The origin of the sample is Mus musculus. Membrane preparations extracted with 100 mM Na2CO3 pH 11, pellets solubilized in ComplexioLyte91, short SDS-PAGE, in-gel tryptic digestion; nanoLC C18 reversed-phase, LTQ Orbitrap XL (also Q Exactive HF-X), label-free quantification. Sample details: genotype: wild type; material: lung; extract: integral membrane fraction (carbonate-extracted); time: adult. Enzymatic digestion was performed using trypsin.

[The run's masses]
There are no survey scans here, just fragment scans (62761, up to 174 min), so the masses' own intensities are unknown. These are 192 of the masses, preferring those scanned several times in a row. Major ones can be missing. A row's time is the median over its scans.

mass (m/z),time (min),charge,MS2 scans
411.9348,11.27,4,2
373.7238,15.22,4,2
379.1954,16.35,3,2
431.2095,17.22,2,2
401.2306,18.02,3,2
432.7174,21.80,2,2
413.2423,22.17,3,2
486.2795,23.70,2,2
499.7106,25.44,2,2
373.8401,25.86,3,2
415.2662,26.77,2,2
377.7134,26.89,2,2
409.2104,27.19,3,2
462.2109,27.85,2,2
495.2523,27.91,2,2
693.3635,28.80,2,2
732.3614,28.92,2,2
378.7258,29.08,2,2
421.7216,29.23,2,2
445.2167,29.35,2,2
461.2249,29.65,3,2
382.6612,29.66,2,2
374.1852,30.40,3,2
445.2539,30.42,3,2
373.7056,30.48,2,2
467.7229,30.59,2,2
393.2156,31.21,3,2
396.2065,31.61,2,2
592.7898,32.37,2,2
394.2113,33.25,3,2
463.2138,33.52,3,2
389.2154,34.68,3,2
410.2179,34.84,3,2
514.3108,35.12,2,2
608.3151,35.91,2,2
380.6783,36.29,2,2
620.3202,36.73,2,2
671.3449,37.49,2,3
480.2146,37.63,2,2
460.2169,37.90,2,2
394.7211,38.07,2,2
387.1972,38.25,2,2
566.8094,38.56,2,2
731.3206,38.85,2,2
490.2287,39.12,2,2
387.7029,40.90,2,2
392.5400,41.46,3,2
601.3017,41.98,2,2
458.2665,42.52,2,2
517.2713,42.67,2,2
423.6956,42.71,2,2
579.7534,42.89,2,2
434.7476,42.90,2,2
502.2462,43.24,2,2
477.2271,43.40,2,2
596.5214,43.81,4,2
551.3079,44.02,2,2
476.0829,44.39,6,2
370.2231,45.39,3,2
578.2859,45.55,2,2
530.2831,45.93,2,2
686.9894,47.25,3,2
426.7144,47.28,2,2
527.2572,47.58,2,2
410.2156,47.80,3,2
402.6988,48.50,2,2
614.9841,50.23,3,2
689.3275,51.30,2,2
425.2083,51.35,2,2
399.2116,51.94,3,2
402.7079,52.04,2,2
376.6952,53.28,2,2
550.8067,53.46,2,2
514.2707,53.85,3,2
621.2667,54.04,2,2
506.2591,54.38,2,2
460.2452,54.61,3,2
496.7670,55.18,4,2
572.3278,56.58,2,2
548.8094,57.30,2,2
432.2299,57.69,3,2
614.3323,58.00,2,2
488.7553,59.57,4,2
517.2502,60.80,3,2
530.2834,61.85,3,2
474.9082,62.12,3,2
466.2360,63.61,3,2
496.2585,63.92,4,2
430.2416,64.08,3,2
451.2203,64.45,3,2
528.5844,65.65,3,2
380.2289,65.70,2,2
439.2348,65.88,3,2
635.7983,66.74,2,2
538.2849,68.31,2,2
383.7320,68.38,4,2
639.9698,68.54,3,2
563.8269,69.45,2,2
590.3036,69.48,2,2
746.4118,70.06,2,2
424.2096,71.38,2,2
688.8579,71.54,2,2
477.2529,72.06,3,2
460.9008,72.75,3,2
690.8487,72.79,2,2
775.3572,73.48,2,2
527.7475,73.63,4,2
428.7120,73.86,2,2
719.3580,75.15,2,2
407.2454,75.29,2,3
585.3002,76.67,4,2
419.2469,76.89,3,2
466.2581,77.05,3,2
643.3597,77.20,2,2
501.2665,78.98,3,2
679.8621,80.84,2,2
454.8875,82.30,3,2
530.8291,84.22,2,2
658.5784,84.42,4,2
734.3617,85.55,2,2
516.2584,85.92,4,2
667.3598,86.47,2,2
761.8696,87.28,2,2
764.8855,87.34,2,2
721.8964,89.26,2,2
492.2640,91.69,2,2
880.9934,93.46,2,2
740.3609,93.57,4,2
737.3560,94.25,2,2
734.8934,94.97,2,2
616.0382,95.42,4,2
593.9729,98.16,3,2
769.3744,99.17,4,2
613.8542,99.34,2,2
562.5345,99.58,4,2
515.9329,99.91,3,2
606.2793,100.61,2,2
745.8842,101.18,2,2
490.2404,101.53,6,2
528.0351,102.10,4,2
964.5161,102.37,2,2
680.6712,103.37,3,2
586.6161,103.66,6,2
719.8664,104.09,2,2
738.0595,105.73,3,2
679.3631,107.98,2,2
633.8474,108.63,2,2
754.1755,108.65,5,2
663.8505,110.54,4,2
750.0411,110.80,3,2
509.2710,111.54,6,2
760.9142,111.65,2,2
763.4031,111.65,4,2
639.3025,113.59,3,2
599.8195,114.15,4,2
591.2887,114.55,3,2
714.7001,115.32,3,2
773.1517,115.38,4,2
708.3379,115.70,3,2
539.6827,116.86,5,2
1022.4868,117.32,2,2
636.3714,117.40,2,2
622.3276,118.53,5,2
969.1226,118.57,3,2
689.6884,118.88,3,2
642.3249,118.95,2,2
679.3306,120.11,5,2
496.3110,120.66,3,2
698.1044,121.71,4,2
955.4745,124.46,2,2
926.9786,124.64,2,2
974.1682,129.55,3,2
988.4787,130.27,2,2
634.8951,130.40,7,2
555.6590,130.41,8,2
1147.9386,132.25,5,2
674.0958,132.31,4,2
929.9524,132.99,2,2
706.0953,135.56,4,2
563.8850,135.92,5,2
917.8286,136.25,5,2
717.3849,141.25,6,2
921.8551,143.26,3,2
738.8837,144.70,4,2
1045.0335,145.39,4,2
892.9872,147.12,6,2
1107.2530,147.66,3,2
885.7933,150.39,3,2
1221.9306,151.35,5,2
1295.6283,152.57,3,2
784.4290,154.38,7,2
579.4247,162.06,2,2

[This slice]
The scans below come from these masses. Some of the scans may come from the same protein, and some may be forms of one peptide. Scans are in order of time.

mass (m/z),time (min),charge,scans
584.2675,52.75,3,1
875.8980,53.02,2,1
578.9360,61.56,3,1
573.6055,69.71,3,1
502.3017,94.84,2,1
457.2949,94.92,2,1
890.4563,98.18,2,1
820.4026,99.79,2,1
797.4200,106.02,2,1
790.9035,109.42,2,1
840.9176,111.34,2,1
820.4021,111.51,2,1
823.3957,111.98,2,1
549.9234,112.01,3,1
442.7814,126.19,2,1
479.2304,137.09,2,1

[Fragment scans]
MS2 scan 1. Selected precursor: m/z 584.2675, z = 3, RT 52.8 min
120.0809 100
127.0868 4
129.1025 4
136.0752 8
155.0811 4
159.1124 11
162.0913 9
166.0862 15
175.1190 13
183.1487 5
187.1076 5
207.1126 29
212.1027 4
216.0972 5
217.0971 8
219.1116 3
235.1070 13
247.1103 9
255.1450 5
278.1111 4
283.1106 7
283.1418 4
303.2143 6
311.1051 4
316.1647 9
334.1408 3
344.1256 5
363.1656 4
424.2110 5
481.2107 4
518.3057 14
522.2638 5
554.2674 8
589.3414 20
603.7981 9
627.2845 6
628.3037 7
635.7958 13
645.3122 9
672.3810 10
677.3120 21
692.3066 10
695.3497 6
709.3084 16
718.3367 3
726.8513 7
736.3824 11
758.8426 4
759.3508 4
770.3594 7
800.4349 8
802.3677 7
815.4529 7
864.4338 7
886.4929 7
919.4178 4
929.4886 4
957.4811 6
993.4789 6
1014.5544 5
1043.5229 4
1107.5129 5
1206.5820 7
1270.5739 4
Marked peaks: 175.1190 -> y1 +R | 303.2143 -> y2 +K | 518.3057 -> y4 +SQ | 589.3414 -> y5 +A | 736.3824 -> y6 +M(+15.99) | 864.4338 -> y7 +Q | 993.4789 -> y8 +E | 1107.5129 -> y9 +N | 554.2674 -> y9(2+) | 1270.5739 -> y10 +Y | 635.7958 -> y10(2+) | 709.3084 -> y11(2+) +M(+15.99) | 758.8426 -> y12(2+) +V | 802.3677 -> y13(2+) +S | 235.1070 -> b2 +FS | 481.2107 -> b4 +VM(+15.99) | 672.3810 -> y6-64 | 800.4349 -> y7-64 | 424.2110 -> y7-17(2+) | 1043.5229 -> y9-64 | 522.2638 -> y9-64(2+) | 1206.5820 -> y10-64 | 603.7981 -> y10-64(2+) | 627.2845 -> y10-17(2+) | 677.3120 -> y11-64(2+) | 726.8513 -> y12-64(2+) | 770.3594 -> y13-64(2+) | 217.0971 -> b2-18 | 316.1647 -> b3-18 | 207.1126 -> a2 | 159.1124 -> SV-28 internal | 187.1076 -> SV internal | 216.0972 -> SQ internal | 247.1103 -> VM(+15.99) internal | 278.1111 -> YN internal | 283.1106 -> M(+15.99)Y-28 internal | 311.1051 -> M(+15.99)Y internal | 334.1408 -> SVM(+15.99) internal | 120.0809 -> imm. F | 136.0752 -> imm. Y | 759.3508 -> y12(2+)+i
Call: FSVM(+15.99)YNEQM(+15.99)ASQKR
Certainty: very strong
From: Methyltransferase like 7A1 (Tmt1a, Q8C6B0)

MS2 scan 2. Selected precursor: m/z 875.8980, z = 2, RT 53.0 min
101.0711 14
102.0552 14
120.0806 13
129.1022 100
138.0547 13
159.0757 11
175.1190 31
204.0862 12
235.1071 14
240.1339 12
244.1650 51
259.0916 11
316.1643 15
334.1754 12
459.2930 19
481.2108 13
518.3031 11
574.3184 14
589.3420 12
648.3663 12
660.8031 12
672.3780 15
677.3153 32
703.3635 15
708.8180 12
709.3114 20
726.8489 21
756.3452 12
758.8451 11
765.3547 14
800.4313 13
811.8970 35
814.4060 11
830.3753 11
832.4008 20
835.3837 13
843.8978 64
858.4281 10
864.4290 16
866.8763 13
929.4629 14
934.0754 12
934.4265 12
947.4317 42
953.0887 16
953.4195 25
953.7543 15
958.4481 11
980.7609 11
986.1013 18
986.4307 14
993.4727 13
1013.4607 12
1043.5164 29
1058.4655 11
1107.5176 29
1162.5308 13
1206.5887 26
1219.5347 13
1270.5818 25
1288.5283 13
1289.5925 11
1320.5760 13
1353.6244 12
Same neutral mass as scan 1, in a different charge state and at about the same time. Shared peaks include that scan's y4, y5, y7, y8, y9, y10, y11(2+) and y12(2+).
Marked peaks: 175.1190 -> y1 +R | 518.3031 -> y4 +SQK | 589.3420 -> y5 +A | 864.4290 -> y7 +QM(+15.99) | 993.4727 -> y8 +E | 1107.5176 -> y9 +N | 1270.5818 -> y10 +Y | 709.3114 -> y11(2+) +M(+15.99) | 758.8451 -> y12(2+) +V | 235.1071 -> b2 +FS | 334.1754 -> b3 +V | 481.2108 -> b4 +M(+15.99) | 672.3780 -> y6-64 | 800.4313 -> y7-64 | 1043.5164 -> y9-64 | 1206.5887 -> y10-64 | 1353.6244 -> y11-64 | 677.3153 -> y11-64(2+) | 726.8489 -> y12-64(2+) | 316.1643 -> b3-18 | 843.8978 -> precursor-64(2+) | 101.0711 -> imm. Q | 102.0552 -> imm. E | 120.0806 -> imm. F
Call: FSVM(+15.99)YNEQM(+15.99)ASQKR
Certainty: very strong
From: Methyltransferase like 7A1 (Tmt1a, Q8C6B0)

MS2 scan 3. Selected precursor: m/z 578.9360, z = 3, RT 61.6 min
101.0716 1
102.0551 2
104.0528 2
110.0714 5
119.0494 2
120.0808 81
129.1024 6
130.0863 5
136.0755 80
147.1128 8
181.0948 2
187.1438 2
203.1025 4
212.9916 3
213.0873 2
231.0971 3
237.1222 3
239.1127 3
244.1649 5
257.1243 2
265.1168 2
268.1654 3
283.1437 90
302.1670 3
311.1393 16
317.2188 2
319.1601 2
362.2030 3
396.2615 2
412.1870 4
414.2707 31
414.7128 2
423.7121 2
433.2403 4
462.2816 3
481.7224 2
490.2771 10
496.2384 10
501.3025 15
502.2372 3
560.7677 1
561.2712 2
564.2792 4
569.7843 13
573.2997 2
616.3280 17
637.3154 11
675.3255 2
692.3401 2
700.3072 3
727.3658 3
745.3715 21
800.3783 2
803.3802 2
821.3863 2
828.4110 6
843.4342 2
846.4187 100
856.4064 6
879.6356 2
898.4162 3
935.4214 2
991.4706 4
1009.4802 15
Marked peaks: 147.1128 -> y1 +K | 362.2030 -> y3 +SQ | 433.2403 -> y4 +A | 564.2792 -> y5 +M | 692.3401 -> y6 +Q | 821.3863 -> y7 +E | 935.4214 -> y8 +N | 490.2771 -> b4 | 637.3154 -> b5 +M(+15.99) | 319.1601 -> b5(2+) | 800.3783 -> b6 +Y | 129.1024 -> y1-18 | 130.0863 -> y1-17 | 462.2816 -> a4 | 101.0716 -> imm. Q | 102.0551 -> imm. E | 104.0528 -> imm. M | 120.0808 -> imm. F | 136.0755 -> imm. Y
Call: RFSVM(+15.99)YNEQMASQK
Certainty: very strong
From: Methyltransferase like 7A1 (Tmt1a, Q8C6B0)
Probable second peptide in the scan: FYTEDSPGLK, charge 2, m/z 578.78; its peaks: 311.1393 -> b2 | 317.2188 -> y3 | 412.1870 -> b3 | 414.2707 -> y4 | 501.3025 -> y5 | 616.3280 -> y6 | 745.3715 -> y7 | 846.4187 -> y8 | 1009.4802 -> y9

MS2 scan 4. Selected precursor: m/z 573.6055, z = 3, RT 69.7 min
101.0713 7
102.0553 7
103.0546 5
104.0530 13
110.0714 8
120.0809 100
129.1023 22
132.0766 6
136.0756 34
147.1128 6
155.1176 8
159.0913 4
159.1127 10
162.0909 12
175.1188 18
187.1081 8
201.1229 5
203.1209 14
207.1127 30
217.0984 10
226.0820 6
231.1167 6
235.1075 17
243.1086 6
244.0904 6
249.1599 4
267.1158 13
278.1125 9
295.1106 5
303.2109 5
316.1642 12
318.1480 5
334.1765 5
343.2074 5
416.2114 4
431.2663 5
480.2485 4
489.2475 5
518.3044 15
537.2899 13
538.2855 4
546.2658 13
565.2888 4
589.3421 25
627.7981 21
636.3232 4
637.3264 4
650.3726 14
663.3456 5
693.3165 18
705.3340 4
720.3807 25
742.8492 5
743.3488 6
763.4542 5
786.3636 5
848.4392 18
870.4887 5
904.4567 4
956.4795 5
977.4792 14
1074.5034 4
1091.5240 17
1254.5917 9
Relative to scan 1, the neutral mass is about 31.99 Da lighter. Shared peaks include scan 1's b2, y1, y2, y4 and y5. Moved by the same mass, divided by the ion's charge: scan 1's y11(2+) to 693.3165, y12(2+) to 742.8492, y13(2+) to 786.3636.
Marked peaks: 175.1188 -> y1 +R | 303.2109 -> y2 +K | 431.2663 -> y3 +Q | 518.3044 -> y4 +S | 589.3421 -> y5 +A | 720.3807 -> y6 +M | 848.4392 -> y7 +Q | 977.4792 -> y8 +E | 489.2475 -> y8(2+) | 1091.5240 -> y9 +N | 546.2658 -> y9(2+) | 1254.5917 -> y10 +Y | 627.7981 -> y10(2+) | 693.3165 -> y11(2+) +M | 742.8492 -> y12(2+) +V | 786.3636 -> y13(2+) +S | 235.1075 -> b2 +FS | 334.1765 -> b3 +V | 416.2114 -> y7-17(2+) | 1074.5034 -> y9-17 | 217.0984 -> b2-18 | 316.1642 -> b3-18 | 207.1127 -> a2 | 159.1127 -> SV-28 internal | 187.1081 -> SV internal | 203.1209 -> VM-28 internal | 226.0820 -> NE-18 internal | 231.1167 -> VM internal | 244.0904 -> NE internal | 267.1158 -> MY-28 internal | 278.1125 -> YN internal | 295.1106 -> MY internal | 318.1480 -> SVM internal | 101.0713 -> imm. Q | 102.0553 -> imm. E | 104.0530 -> imm. M | 120.0809 -> imm. F | 136.0756 -> imm. Y | 743.3488 -> y12(2+)+i
Call: FSVMYNEQMASQKR
Certainty: very strong
From: Methyltransferase like 7A1 (Tmt1a, Q8C6B0)

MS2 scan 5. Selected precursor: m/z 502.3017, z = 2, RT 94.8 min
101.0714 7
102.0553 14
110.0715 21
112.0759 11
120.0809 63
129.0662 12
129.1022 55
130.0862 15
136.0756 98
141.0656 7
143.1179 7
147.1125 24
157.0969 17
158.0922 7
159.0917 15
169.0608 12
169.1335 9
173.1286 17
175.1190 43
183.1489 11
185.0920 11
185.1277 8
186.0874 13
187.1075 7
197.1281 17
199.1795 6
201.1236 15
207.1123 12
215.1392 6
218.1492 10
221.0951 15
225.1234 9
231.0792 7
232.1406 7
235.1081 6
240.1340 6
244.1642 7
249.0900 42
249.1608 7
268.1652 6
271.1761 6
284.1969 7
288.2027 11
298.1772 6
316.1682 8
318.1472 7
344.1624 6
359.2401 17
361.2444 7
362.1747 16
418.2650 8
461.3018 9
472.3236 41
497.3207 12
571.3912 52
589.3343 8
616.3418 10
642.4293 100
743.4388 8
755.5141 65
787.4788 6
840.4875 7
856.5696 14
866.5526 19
Marked peaks: 175.1190 -> y1 +R | 288.2027 -> y2 +L | 359.2401 -> y3 +A | 472.3236 -> y4 +L | 571.3912 -> y5 +V | 642.4293 -> y6 +A | 755.5141 -> y7 +L | 249.0900 -> b2 +M(+15.99)T | 362.1747 -> b3 +L | 158.0922 -> y1-17 | 271.1761 -> y2-17 | 185.0920 -> b2-64 | 231.0792 -> b2-18 | 298.1772 -> b3-64 | 344.1624 -> b3-18 | 221.0951 -> a2 | 284.1969 -> LAV internal
Call: M(+15.99)TLAVLALR
Certainty: very strong
From: Methyltransferase like 7A1 (Tmt1a, Q8C6B0)

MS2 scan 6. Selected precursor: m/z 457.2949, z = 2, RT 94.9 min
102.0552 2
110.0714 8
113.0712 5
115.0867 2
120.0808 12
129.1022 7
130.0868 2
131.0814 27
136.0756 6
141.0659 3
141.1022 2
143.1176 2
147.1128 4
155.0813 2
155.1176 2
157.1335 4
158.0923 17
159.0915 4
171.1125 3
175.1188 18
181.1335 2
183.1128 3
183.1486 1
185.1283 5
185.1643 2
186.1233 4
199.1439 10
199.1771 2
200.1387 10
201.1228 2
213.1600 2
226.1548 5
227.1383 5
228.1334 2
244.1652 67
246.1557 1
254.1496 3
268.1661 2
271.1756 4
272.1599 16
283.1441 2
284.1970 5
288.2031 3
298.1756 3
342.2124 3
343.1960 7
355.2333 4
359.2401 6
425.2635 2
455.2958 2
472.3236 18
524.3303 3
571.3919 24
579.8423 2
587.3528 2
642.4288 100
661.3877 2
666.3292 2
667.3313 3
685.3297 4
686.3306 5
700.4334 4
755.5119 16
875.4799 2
Compared with scan 5, the neutral mass is about 90.01 Da lighter. Shared peaks include that scan's y1, y2, y3, y4, y5, y6 and y7. Shifted by that mass: that scan's b3 to 272.1599 (b2 here).
Marked peaks: 175.1188 -> y1 +R | 288.2031 -> y2 +L | 359.2401 -> y3 +A | 472.3236 -> y4 +L | 571.3919 -> y5 +V | 642.4288 -> y6 +A | 755.5119 -> y7 +L | 272.1599 -> b2 +(+57.02)-TL | 343.1960 -> b3 +A | 158.0923 -> y1-17 | 271.1756 -> y2-17 | 342.2124 -> y3-17 | 455.2958 -> y4-17 | 254.1496 -> b2-18 | 131.0814 -> a1 | 244.1652 -> a2 | 143.1176 -> AV-28 internal | 157.1335 -> LA-28 internal | 171.1125 -> AV internal | 185.1283 -> LA internal | 185.1643 -> VL-28 internal | 213.1600 -> VL internal | 284.1970 -> LAV internal | 355.2333 -> AVLA internal
Call: (+57.02)-TLAVLALR
Certainty: strong
From: Methyltransferase like 7A1 (Tmt1a, Q8C6B0)

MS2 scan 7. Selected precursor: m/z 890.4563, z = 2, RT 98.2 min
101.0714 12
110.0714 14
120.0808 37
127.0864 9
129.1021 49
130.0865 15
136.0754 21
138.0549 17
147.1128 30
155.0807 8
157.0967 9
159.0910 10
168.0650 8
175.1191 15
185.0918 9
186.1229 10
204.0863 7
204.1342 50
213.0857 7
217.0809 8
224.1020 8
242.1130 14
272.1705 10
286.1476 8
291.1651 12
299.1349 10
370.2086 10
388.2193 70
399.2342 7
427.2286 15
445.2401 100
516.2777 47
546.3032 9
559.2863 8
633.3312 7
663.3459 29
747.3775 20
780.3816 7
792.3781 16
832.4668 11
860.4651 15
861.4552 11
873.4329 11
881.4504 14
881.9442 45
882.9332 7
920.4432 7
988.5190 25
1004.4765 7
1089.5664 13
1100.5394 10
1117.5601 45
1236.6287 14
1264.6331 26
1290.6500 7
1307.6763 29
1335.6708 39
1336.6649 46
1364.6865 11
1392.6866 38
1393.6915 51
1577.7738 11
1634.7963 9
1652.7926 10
Marked peaks: 147.1128 -> y1 +K | 204.1342 -> y2 +G | 291.1651 -> y3 +S | 388.2193 -> y4 +P | 445.2401 -> y5 +G | 516.2777 -> y6 +A | 663.3459 -> y7 +F | 920.4432 -> y9 +QE | 286.1476 -> b2 +RE | 399.2342 -> b3 +L | 546.3032 -> b4 +F | 633.3312 -> b5 +S | 747.3775 -> b6 +N | 860.4651 -> b7 +L | 988.5190 -> b8 +Q | 1117.5601 -> b9 +E | 559.2863 -> b9(2+) | 1264.6331 -> b10 +F | 1335.6708 -> b11 +A | 1392.6866 -> b12 +G | 129.1021 -> y1-18 | 130.0865 -> y1-17 | 186.1229 -> y2-18 | 370.2086 -> y4-18 | 427.2286 -> y5-18 | 1100.5394 -> b9-17 | 780.3816 -> b14-17(2+) | 832.4668 -> a7 | 1089.5664 -> a9 | 1236.6287 -> a10 | 1307.6763 -> a11 | 1364.6865 -> a12 | 881.4504 -> precursor-18(2+) | 881.9442 -> precursor-17(2+) | 127.0864 -> GP-28 internal | 155.0807 -> GP internal | 157.0967 -> PS-28 internal | 185.0918 -> PS internal | 224.1020 -> GPS-18 internal | 242.1130 -> GPS internal | 299.1349 -> GPSG internal | 101.0714 -> imm. Q | 120.0808 -> imm. F | 1336.6649 -> b11+i | 1393.6915 -> b12+i
Call: RELFSNLQEFAGPSGK
Certainty: very strong
From: Methyltransferase like 7A1 (Tmt1a, Q8C6B0)

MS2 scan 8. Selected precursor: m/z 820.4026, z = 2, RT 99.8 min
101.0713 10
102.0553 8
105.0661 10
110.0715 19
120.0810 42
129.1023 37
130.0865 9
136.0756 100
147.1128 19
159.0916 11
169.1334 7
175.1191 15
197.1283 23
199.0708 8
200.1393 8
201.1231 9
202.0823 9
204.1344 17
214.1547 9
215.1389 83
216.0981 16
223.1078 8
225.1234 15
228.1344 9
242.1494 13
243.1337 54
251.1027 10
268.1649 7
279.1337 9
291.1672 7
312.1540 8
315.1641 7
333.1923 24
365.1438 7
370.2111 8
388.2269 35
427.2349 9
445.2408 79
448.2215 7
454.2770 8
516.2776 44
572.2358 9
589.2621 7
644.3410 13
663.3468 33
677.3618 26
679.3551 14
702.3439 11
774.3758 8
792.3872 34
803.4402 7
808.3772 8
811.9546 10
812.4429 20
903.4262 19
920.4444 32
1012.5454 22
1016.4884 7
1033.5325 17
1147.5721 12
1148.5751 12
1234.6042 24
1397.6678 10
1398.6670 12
Marked peaks: no assignments
Call: none found

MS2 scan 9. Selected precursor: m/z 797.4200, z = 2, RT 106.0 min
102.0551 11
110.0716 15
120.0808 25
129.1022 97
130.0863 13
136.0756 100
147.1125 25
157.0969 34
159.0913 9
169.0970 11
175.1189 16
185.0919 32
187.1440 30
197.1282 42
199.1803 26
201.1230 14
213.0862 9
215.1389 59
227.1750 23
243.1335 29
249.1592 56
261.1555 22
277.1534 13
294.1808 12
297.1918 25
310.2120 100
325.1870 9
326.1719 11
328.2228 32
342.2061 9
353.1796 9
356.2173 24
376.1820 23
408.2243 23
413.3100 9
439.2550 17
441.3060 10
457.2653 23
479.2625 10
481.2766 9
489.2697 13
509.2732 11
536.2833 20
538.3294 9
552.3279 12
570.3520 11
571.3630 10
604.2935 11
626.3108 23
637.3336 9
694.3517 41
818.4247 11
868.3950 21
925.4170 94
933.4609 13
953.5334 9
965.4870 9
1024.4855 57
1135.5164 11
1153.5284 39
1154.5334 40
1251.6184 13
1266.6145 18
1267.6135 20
Marked peaks: 147.1125 -> y1 +K | 294.1808 -> y2 +F | 408.2243 -> y3 +N | 479.2625 -> y4 +A | 536.2833 -> y5 +G | 637.3336 -> y6 +T | 694.3517 -> y7 +G | 868.3950 -> y8 +C(+71.04) | 925.4170 -> y9 +G | 1024.4855 -> y10 +V | 1153.5284 -> y11 +E | 1266.6145 -> y12 +L | 215.1389 -> b2 +LT | 328.2228 -> b3 +L | 441.3060 -> b4 +L | 570.3520 -> b5 +E | 129.1022 -> y1-18 | 130.0863 -> y1-17 | 277.1534 -> y2-17 | 1135.5164 -> y11-18 | 197.1282 -> b2-18 | 310.2120 -> b3-18 | 187.1440 -> a2 | 413.3100 -> a4 | 157.0969 -> VG internal | 199.1803 -> LL-28 internal | 227.1750 -> LL internal | 243.1335 -> LE internal | 356.2173 -> LLE internal | 457.2653 -> TLLE internal | 102.0551 -> imm. E | 120.0808 -> imm. F | 1154.5334 -> y11+i | 1267.6135 -> y12+i
Call: LTLLEVGC(+71.04)GTGANFK
Certainty: strong
From: Methyltransferase like 7A1 (Tmt1a, Q8C6B0)

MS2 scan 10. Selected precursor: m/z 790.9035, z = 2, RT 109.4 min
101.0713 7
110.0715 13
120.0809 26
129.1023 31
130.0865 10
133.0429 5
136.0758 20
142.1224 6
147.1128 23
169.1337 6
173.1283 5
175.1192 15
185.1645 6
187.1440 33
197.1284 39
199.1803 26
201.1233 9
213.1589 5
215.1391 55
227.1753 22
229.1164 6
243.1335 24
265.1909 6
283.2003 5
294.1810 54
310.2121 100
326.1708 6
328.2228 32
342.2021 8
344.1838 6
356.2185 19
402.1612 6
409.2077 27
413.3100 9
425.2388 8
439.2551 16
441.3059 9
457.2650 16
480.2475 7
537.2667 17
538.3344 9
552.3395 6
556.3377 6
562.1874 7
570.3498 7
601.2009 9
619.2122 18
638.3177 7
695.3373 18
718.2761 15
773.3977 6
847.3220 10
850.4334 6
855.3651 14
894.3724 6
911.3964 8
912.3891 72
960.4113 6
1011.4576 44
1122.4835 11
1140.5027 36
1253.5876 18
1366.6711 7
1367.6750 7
Compared with scan 9, this peptide measures about 13.03 Da lighter. The peaks in common include that scan's b2, b3, b4, b5, y1 and y2. Moved by the same mass: scan 9's y8 to 855.3651, y9 to 912.3891, y10 to 1011.4576, y11 to 1140.5027, y12 to 1253.5876.
Marked peaks: 147.1128 -> y1 +K | 294.1810 -> y2 +F | 409.2077 -> y3 +N(+0.98) | 480.2475 -> y4 +A | 537.2667 -> y5 +G | 638.3177 -> y6 +T | 695.3373 -> y7 +G | 855.3651 -> y8 +C(+57.02) | 912.3891 -> y9 +G | 1011.4576 -> y10 +V | 1140.5027 -> y11 +E | 1253.5876 -> y12 +L | 1366.6711 -> y13 +L | 215.1391 -> b2 +LT | 328.2228 -> b3 +L | 441.3059 -> b4 +L | 570.3498 -> b5 +E | 129.1023 -> y1-18 | 130.0865 -> y1-17 | 894.3724 -> y9-18 | 1122.4835 -> y11-18 | 197.1284 -> b2-18 | 310.2121 -> b3-18 | 552.3395 -> b5-18 | 187.1440 -> a2 | 413.3100 -> a4 | 199.1803 -> LL-28 internal | 201.1233 -> EV-28 internal | 227.1753 -> LL internal | 229.1164 -> EV internal | 243.1335 -> LE internal | 342.2021 -> LEV internal | 356.2185 -> LLE internal | 457.2650 -> TLLE internal | 120.0809 -> imm. F | 133.0429 -> imm. C(cam) | 1367.6750 -> y13+i
Call: LTLLEVGC(+57.02)GTGAN(+0.98)FK
Certainty: very strong
From: Methyltransferase like 7A1 (Tmt1a, Q8C6B0)

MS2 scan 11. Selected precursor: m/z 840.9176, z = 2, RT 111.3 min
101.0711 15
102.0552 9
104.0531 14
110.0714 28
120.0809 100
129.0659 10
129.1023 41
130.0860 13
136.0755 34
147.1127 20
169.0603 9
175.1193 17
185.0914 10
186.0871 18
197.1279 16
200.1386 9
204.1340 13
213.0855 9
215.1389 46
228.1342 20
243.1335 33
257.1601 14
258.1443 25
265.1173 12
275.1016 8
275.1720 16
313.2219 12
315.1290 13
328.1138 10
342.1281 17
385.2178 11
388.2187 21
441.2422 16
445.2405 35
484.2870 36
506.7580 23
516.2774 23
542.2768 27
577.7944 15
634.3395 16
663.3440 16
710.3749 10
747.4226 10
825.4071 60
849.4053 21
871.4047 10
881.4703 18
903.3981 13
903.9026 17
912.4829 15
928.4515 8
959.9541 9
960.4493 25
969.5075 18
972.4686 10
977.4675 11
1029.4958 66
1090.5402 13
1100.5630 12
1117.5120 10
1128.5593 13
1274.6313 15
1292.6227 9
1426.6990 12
Relative to scan 7, this peptide measures about 99.08 Da lighter. Recurring here: scan 7's y1, y2, y4, y5, y6 and y7.
Marked peaks: 147.1127 -> y1 +K | 204.1340 -> y2 +G | 388.2187 -> y4 +PS | 445.2405 -> y5 +G | 516.2774 -> y6 +A | 663.3440 -> y7 +F | 849.4053 -> y8 +E(+57.02) | 977.4675 -> y9 +Q | 243.1335 -> b2 +EL | 129.1023 -> y1-18 | 130.0860 -> y1-17 | 960.4493 -> y9-17 | 102.0552 -> a1 | 215.1389 -> a2 | 101.0711 -> imm. Q | 120.0809 -> imm. F
Call: ELFSNLQE(+57.02)FAGPSGK
Certainty: strong
From: Methyltransferase like 7A1 (Tmt1a, Q8C6B0)

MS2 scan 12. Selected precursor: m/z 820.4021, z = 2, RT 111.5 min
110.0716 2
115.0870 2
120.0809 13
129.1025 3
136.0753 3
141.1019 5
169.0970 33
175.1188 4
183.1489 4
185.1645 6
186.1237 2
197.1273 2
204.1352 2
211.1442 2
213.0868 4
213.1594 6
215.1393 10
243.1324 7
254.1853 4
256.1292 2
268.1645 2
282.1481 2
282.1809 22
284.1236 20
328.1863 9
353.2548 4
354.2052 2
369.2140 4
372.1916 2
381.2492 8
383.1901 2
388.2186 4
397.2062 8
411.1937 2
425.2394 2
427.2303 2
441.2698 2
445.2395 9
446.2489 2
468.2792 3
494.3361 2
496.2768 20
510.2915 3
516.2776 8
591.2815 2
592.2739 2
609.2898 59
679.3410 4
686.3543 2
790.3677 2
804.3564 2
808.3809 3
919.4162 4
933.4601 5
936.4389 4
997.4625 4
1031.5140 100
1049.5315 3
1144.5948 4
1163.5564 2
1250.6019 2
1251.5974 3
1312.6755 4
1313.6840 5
Marked peaks: no assignments
Call: unidentified

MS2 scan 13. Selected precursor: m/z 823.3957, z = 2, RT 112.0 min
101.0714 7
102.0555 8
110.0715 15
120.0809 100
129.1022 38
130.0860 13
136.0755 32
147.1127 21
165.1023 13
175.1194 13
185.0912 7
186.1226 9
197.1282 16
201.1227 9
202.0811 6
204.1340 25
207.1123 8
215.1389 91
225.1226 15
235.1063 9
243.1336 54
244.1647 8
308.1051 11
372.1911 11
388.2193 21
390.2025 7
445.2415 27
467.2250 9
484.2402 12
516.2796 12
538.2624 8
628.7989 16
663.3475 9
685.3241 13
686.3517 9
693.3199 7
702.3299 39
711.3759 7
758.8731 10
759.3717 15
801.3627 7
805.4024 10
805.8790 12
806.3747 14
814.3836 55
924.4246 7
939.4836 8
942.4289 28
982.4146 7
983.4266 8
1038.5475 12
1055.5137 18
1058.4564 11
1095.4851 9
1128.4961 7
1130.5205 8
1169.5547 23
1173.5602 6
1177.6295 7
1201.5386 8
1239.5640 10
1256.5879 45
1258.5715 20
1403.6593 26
Relative to scan 11, the neutral mass is about 35.04 Da lighter. Shared peaks include scan 11's b2, y1, y2, y4, y5, y6 and y7. Moved by the same mass: scan 11's y9 to 942.4289.
Marked peaks: 147.1127 -> y1 +K | 204.1340 -> y2 +G | 388.2193 -> y4 +PS | 445.2415 -> y5 +G | 516.2796 -> y6 +A | 663.3475 -> y7 +F | 942.4289 -> y9 +QE(+21.98) | 1055.5137 -> y10 +L | 1169.5547 -> y11 +N | 1256.5879 -> y12 +S | 628.7989 -> y12(2+) | 1403.6593 -> y13 +F | 702.3299 -> y13(2+) | 758.8731 -> y14(2+) +L | 243.1336 -> b2 +EL | 390.2025 -> b3 +F | 1130.5205 -> b9 | 1201.5386 -> b10 +A | 1258.5715 -> b11 +G | 129.1022 -> y1-18 | 130.0860 -> y1-17 | 186.1226 -> y2-18 | 924.4246 -> y9-18 | 1239.5640 -> y12-17 | 693.3199 -> y13-18(2+) | 225.1226 -> b2-18 | 372.1911 -> b3-18 | 686.3517 -> b6-18 | 102.0555 -> a1 | 215.1389 -> a2 | 1173.5602 -> a10 | 185.0912 -> PS internal | 202.0811 -> SN internal | 207.1123 -> FS-28 internal | 235.1063 -> FS internal | 101.0714 -> imm. Q | 120.0809 -> imm. F | 759.3717 -> y14(2+)+i
Call: ELFSNLQEFAGPSGK + a sodium ion in place of a proton (+21.982 Da) (site open)
Certainty: strong
From: Methyltransferase like 7A1 (Tmt1a, Q8C6B0)

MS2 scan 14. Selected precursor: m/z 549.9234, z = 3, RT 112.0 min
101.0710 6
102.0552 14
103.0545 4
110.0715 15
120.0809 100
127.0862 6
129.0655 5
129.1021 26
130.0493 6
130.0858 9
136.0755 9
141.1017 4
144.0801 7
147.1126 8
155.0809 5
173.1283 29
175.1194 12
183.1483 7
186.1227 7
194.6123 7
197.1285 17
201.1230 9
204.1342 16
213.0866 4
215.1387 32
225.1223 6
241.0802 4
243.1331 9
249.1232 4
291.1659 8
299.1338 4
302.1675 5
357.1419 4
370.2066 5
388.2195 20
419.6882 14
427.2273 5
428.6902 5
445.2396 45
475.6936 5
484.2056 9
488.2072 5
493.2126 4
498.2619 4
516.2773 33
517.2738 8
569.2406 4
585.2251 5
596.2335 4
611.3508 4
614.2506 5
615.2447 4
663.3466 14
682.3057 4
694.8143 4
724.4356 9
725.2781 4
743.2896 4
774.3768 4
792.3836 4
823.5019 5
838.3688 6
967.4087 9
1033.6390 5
Compared with scan 11, the neutral mass is about 33.07 Da lighter. Recurring here: that scan's y1, y2, y4, y5, y6 and y7.
Marked peaks: 147.1126 -> y1 +K | 204.1342 -> y2 +G | 291.1659 -> y3 +S | 388.2195 -> y4 +P | 194.6123 -> y4(2+) | 445.2396 -> y5 +G | 516.2773 -> y6 +A | 663.3466 -> y7 +F | 792.3836 -> y8 +E | 517.2738 -> y10(2+) +LQ | 129.1021 -> y1-18 | 130.0858 -> y1-17 | 186.1227 -> y2-18 | 370.2066 -> y4-18 | 427.2273 -> y5-18 | 498.2619 -> y6-18 | 774.3768 -> y8-18 | 838.3688 -> b7-18 | 967.4087 -> b8-18 | 127.0862 -> GP-28 internal | 129.0655 -> AG internal | 155.0809 -> GP internal | 299.1338 -> GPSG internal | 101.0710 -> imm. Q | 102.0552 -> imm. E | 120.0809 -> imm. F
Call: ELFSNLQEFAGPSGK with an aluminium ion in place of three protons (+23.958 Da); the site is not settled
Certainty: strong
From: Methyltransferase like 7A1 (Tmt1a, Q8C6B0)

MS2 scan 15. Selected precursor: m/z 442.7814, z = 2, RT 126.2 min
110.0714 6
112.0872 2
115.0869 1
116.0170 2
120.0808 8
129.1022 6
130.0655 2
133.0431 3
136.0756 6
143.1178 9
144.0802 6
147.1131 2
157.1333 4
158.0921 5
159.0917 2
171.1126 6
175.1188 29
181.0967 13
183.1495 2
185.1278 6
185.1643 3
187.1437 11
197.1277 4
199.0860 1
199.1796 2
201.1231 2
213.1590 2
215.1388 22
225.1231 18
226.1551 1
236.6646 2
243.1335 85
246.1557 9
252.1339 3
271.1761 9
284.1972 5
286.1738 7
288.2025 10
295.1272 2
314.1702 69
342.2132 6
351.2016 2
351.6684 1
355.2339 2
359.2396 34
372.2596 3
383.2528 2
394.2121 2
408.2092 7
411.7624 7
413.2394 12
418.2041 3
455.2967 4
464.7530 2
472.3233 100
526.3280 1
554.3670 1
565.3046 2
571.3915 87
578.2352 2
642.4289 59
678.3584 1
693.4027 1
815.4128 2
Relative to scan 6, this peptide measures about 29.03 Da lighter. Shared peaks include that scan's y1, y2, y3, y4, y5 and y6. Shifted by that mass: that scan's b2 to 243.1335, b3 to 314.1702.
Marked peaks: 175.1188 -> y1 +R | 288.2025 -> y2 +L | 359.2396 -> y3 +A | 472.3233 -> y4 +L | 236.6646 -> y4(2+) | 571.3915 -> y5 +V | 642.4289 -> y6 +A | 243.1335 -> b2 +(+27.99)-TL | 314.1702 -> b3 +A | 413.2394 -> b4 +V | 526.3280 -> b5 +L | 158.0921 -> y1-17 | 271.1761 -> y2-17 | 342.2132 -> y3-17 | 455.2967 -> y4-17 | 554.3670 -> y5-17 | 225.1231 -> b2-18 | 215.1388 -> a2 | 286.1738 -> a3 | 143.1178 -> AV-28 internal | 157.1333 -> LA-28 internal | 171.1126 -> AV internal | 185.1278 -> LA internal | 185.1643 -> VL-28 internal | 213.1590 -> VL internal | 284.1972 -> LAV internal | 355.2339 -> AVLA internal | 112.0872 -> imm. R-17
Call: (+27.99)-TLAVLALR
Certainty: strong
From: Methyltransferase like 7A1 (Tmt1a, Q8C6B0)

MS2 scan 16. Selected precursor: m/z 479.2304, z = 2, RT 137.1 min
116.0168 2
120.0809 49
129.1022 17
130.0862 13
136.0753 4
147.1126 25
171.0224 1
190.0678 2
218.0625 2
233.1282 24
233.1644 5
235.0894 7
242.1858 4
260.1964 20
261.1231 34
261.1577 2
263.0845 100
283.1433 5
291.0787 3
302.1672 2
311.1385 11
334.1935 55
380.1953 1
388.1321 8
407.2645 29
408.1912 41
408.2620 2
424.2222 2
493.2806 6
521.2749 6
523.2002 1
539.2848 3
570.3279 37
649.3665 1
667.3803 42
Marked peaks: 147.1126 -> y1 +K | 260.1964 -> y2 +L | 407.2645 -> y3 +F | 570.3279 -> y4 +Y | 667.3803 -> y5 +P | 334.1935 -> y5(2+) | 291.0787 -> b2 +C(+39.99)F | 388.1321 -> b3 +P | 129.1022 -> y1-18 | 130.0862 -> y1-17 | 242.1858 -> y2-18 | 116.0168 -> a1 | 263.0845 -> a2 | 233.1282 -> PY-28 internal | 233.1644 -> FL-28 internal | 261.1231 -> PY internal | 261.1577 -> FL internal | 283.1433 -> YF-28 internal | 311.1385 -> YF internal | 408.1912 -> FPY internal | 424.2222 -> YFL internal | 521.2749 -> PYFL internal | 120.0809 -> imm. F | 136.0753 -> imm. Y
Call: C(+39.99)FPYFLK
Certainty: moderate
From: Methyltransferase like 7A1 (Tmt1a, Q8C6B0), if the peptide is right

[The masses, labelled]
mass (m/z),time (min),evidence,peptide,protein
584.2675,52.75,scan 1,FSVM(+15.99)YNEQM(+15.99)ASQKR,Tmt1a
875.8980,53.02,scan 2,FSVM(+15.99)YNEQM(+15.99)ASQKR,Tmt1a
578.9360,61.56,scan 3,RFSVM(+15.99)YNEQMASQK,Tmt1a
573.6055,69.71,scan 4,FSVMYNEQMASQKR,Tmt1a
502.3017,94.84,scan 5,M(+15.99)TLAVLALR,Tmt1a
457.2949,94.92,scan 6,(+57.02)-TLAVLALR,Tmt1a
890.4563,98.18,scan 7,RELFSNLQEFAGPSGK,Tmt1a
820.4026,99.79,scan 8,unassigned,-
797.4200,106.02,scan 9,LTLLEVGC(+71.04)GTGANFK,Tmt1a
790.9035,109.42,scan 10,LTLLEVGC(+57.02)GTGAN(+0.98)FK,Tmt1a
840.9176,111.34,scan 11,ELFSNLQE(+57.02)FAGPSGK,Tmt1a
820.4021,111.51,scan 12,unassigned,-
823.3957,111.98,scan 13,ELFSNLQEFAGPSGK with a sodium ion in place of a proton (+21.982 Da) (unlocalised),Tmt1a
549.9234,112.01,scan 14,"ELFSNLQEFAGPSGK, carrying an aluminium ion in place of three protons (+23.958 Da) at an undetermined site",Tmt1a
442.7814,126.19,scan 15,(+27.99)-TLAVLALR,Tmt1a
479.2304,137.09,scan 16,C(+39.99)FPYFLK (uncertain),"Tmt1a, if the peptide is right"

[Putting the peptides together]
- Scans 1, 2, 3, 4, 5, 6, 7, 9, 10, 11, 13, 14 and 15: 7 peptides of Methyltransferase like 7A1 (Tmt1a, Q8C6B0). These scans cover residues 1-9 and 42-86 of its 244 residues. Scan 16 may belong here too.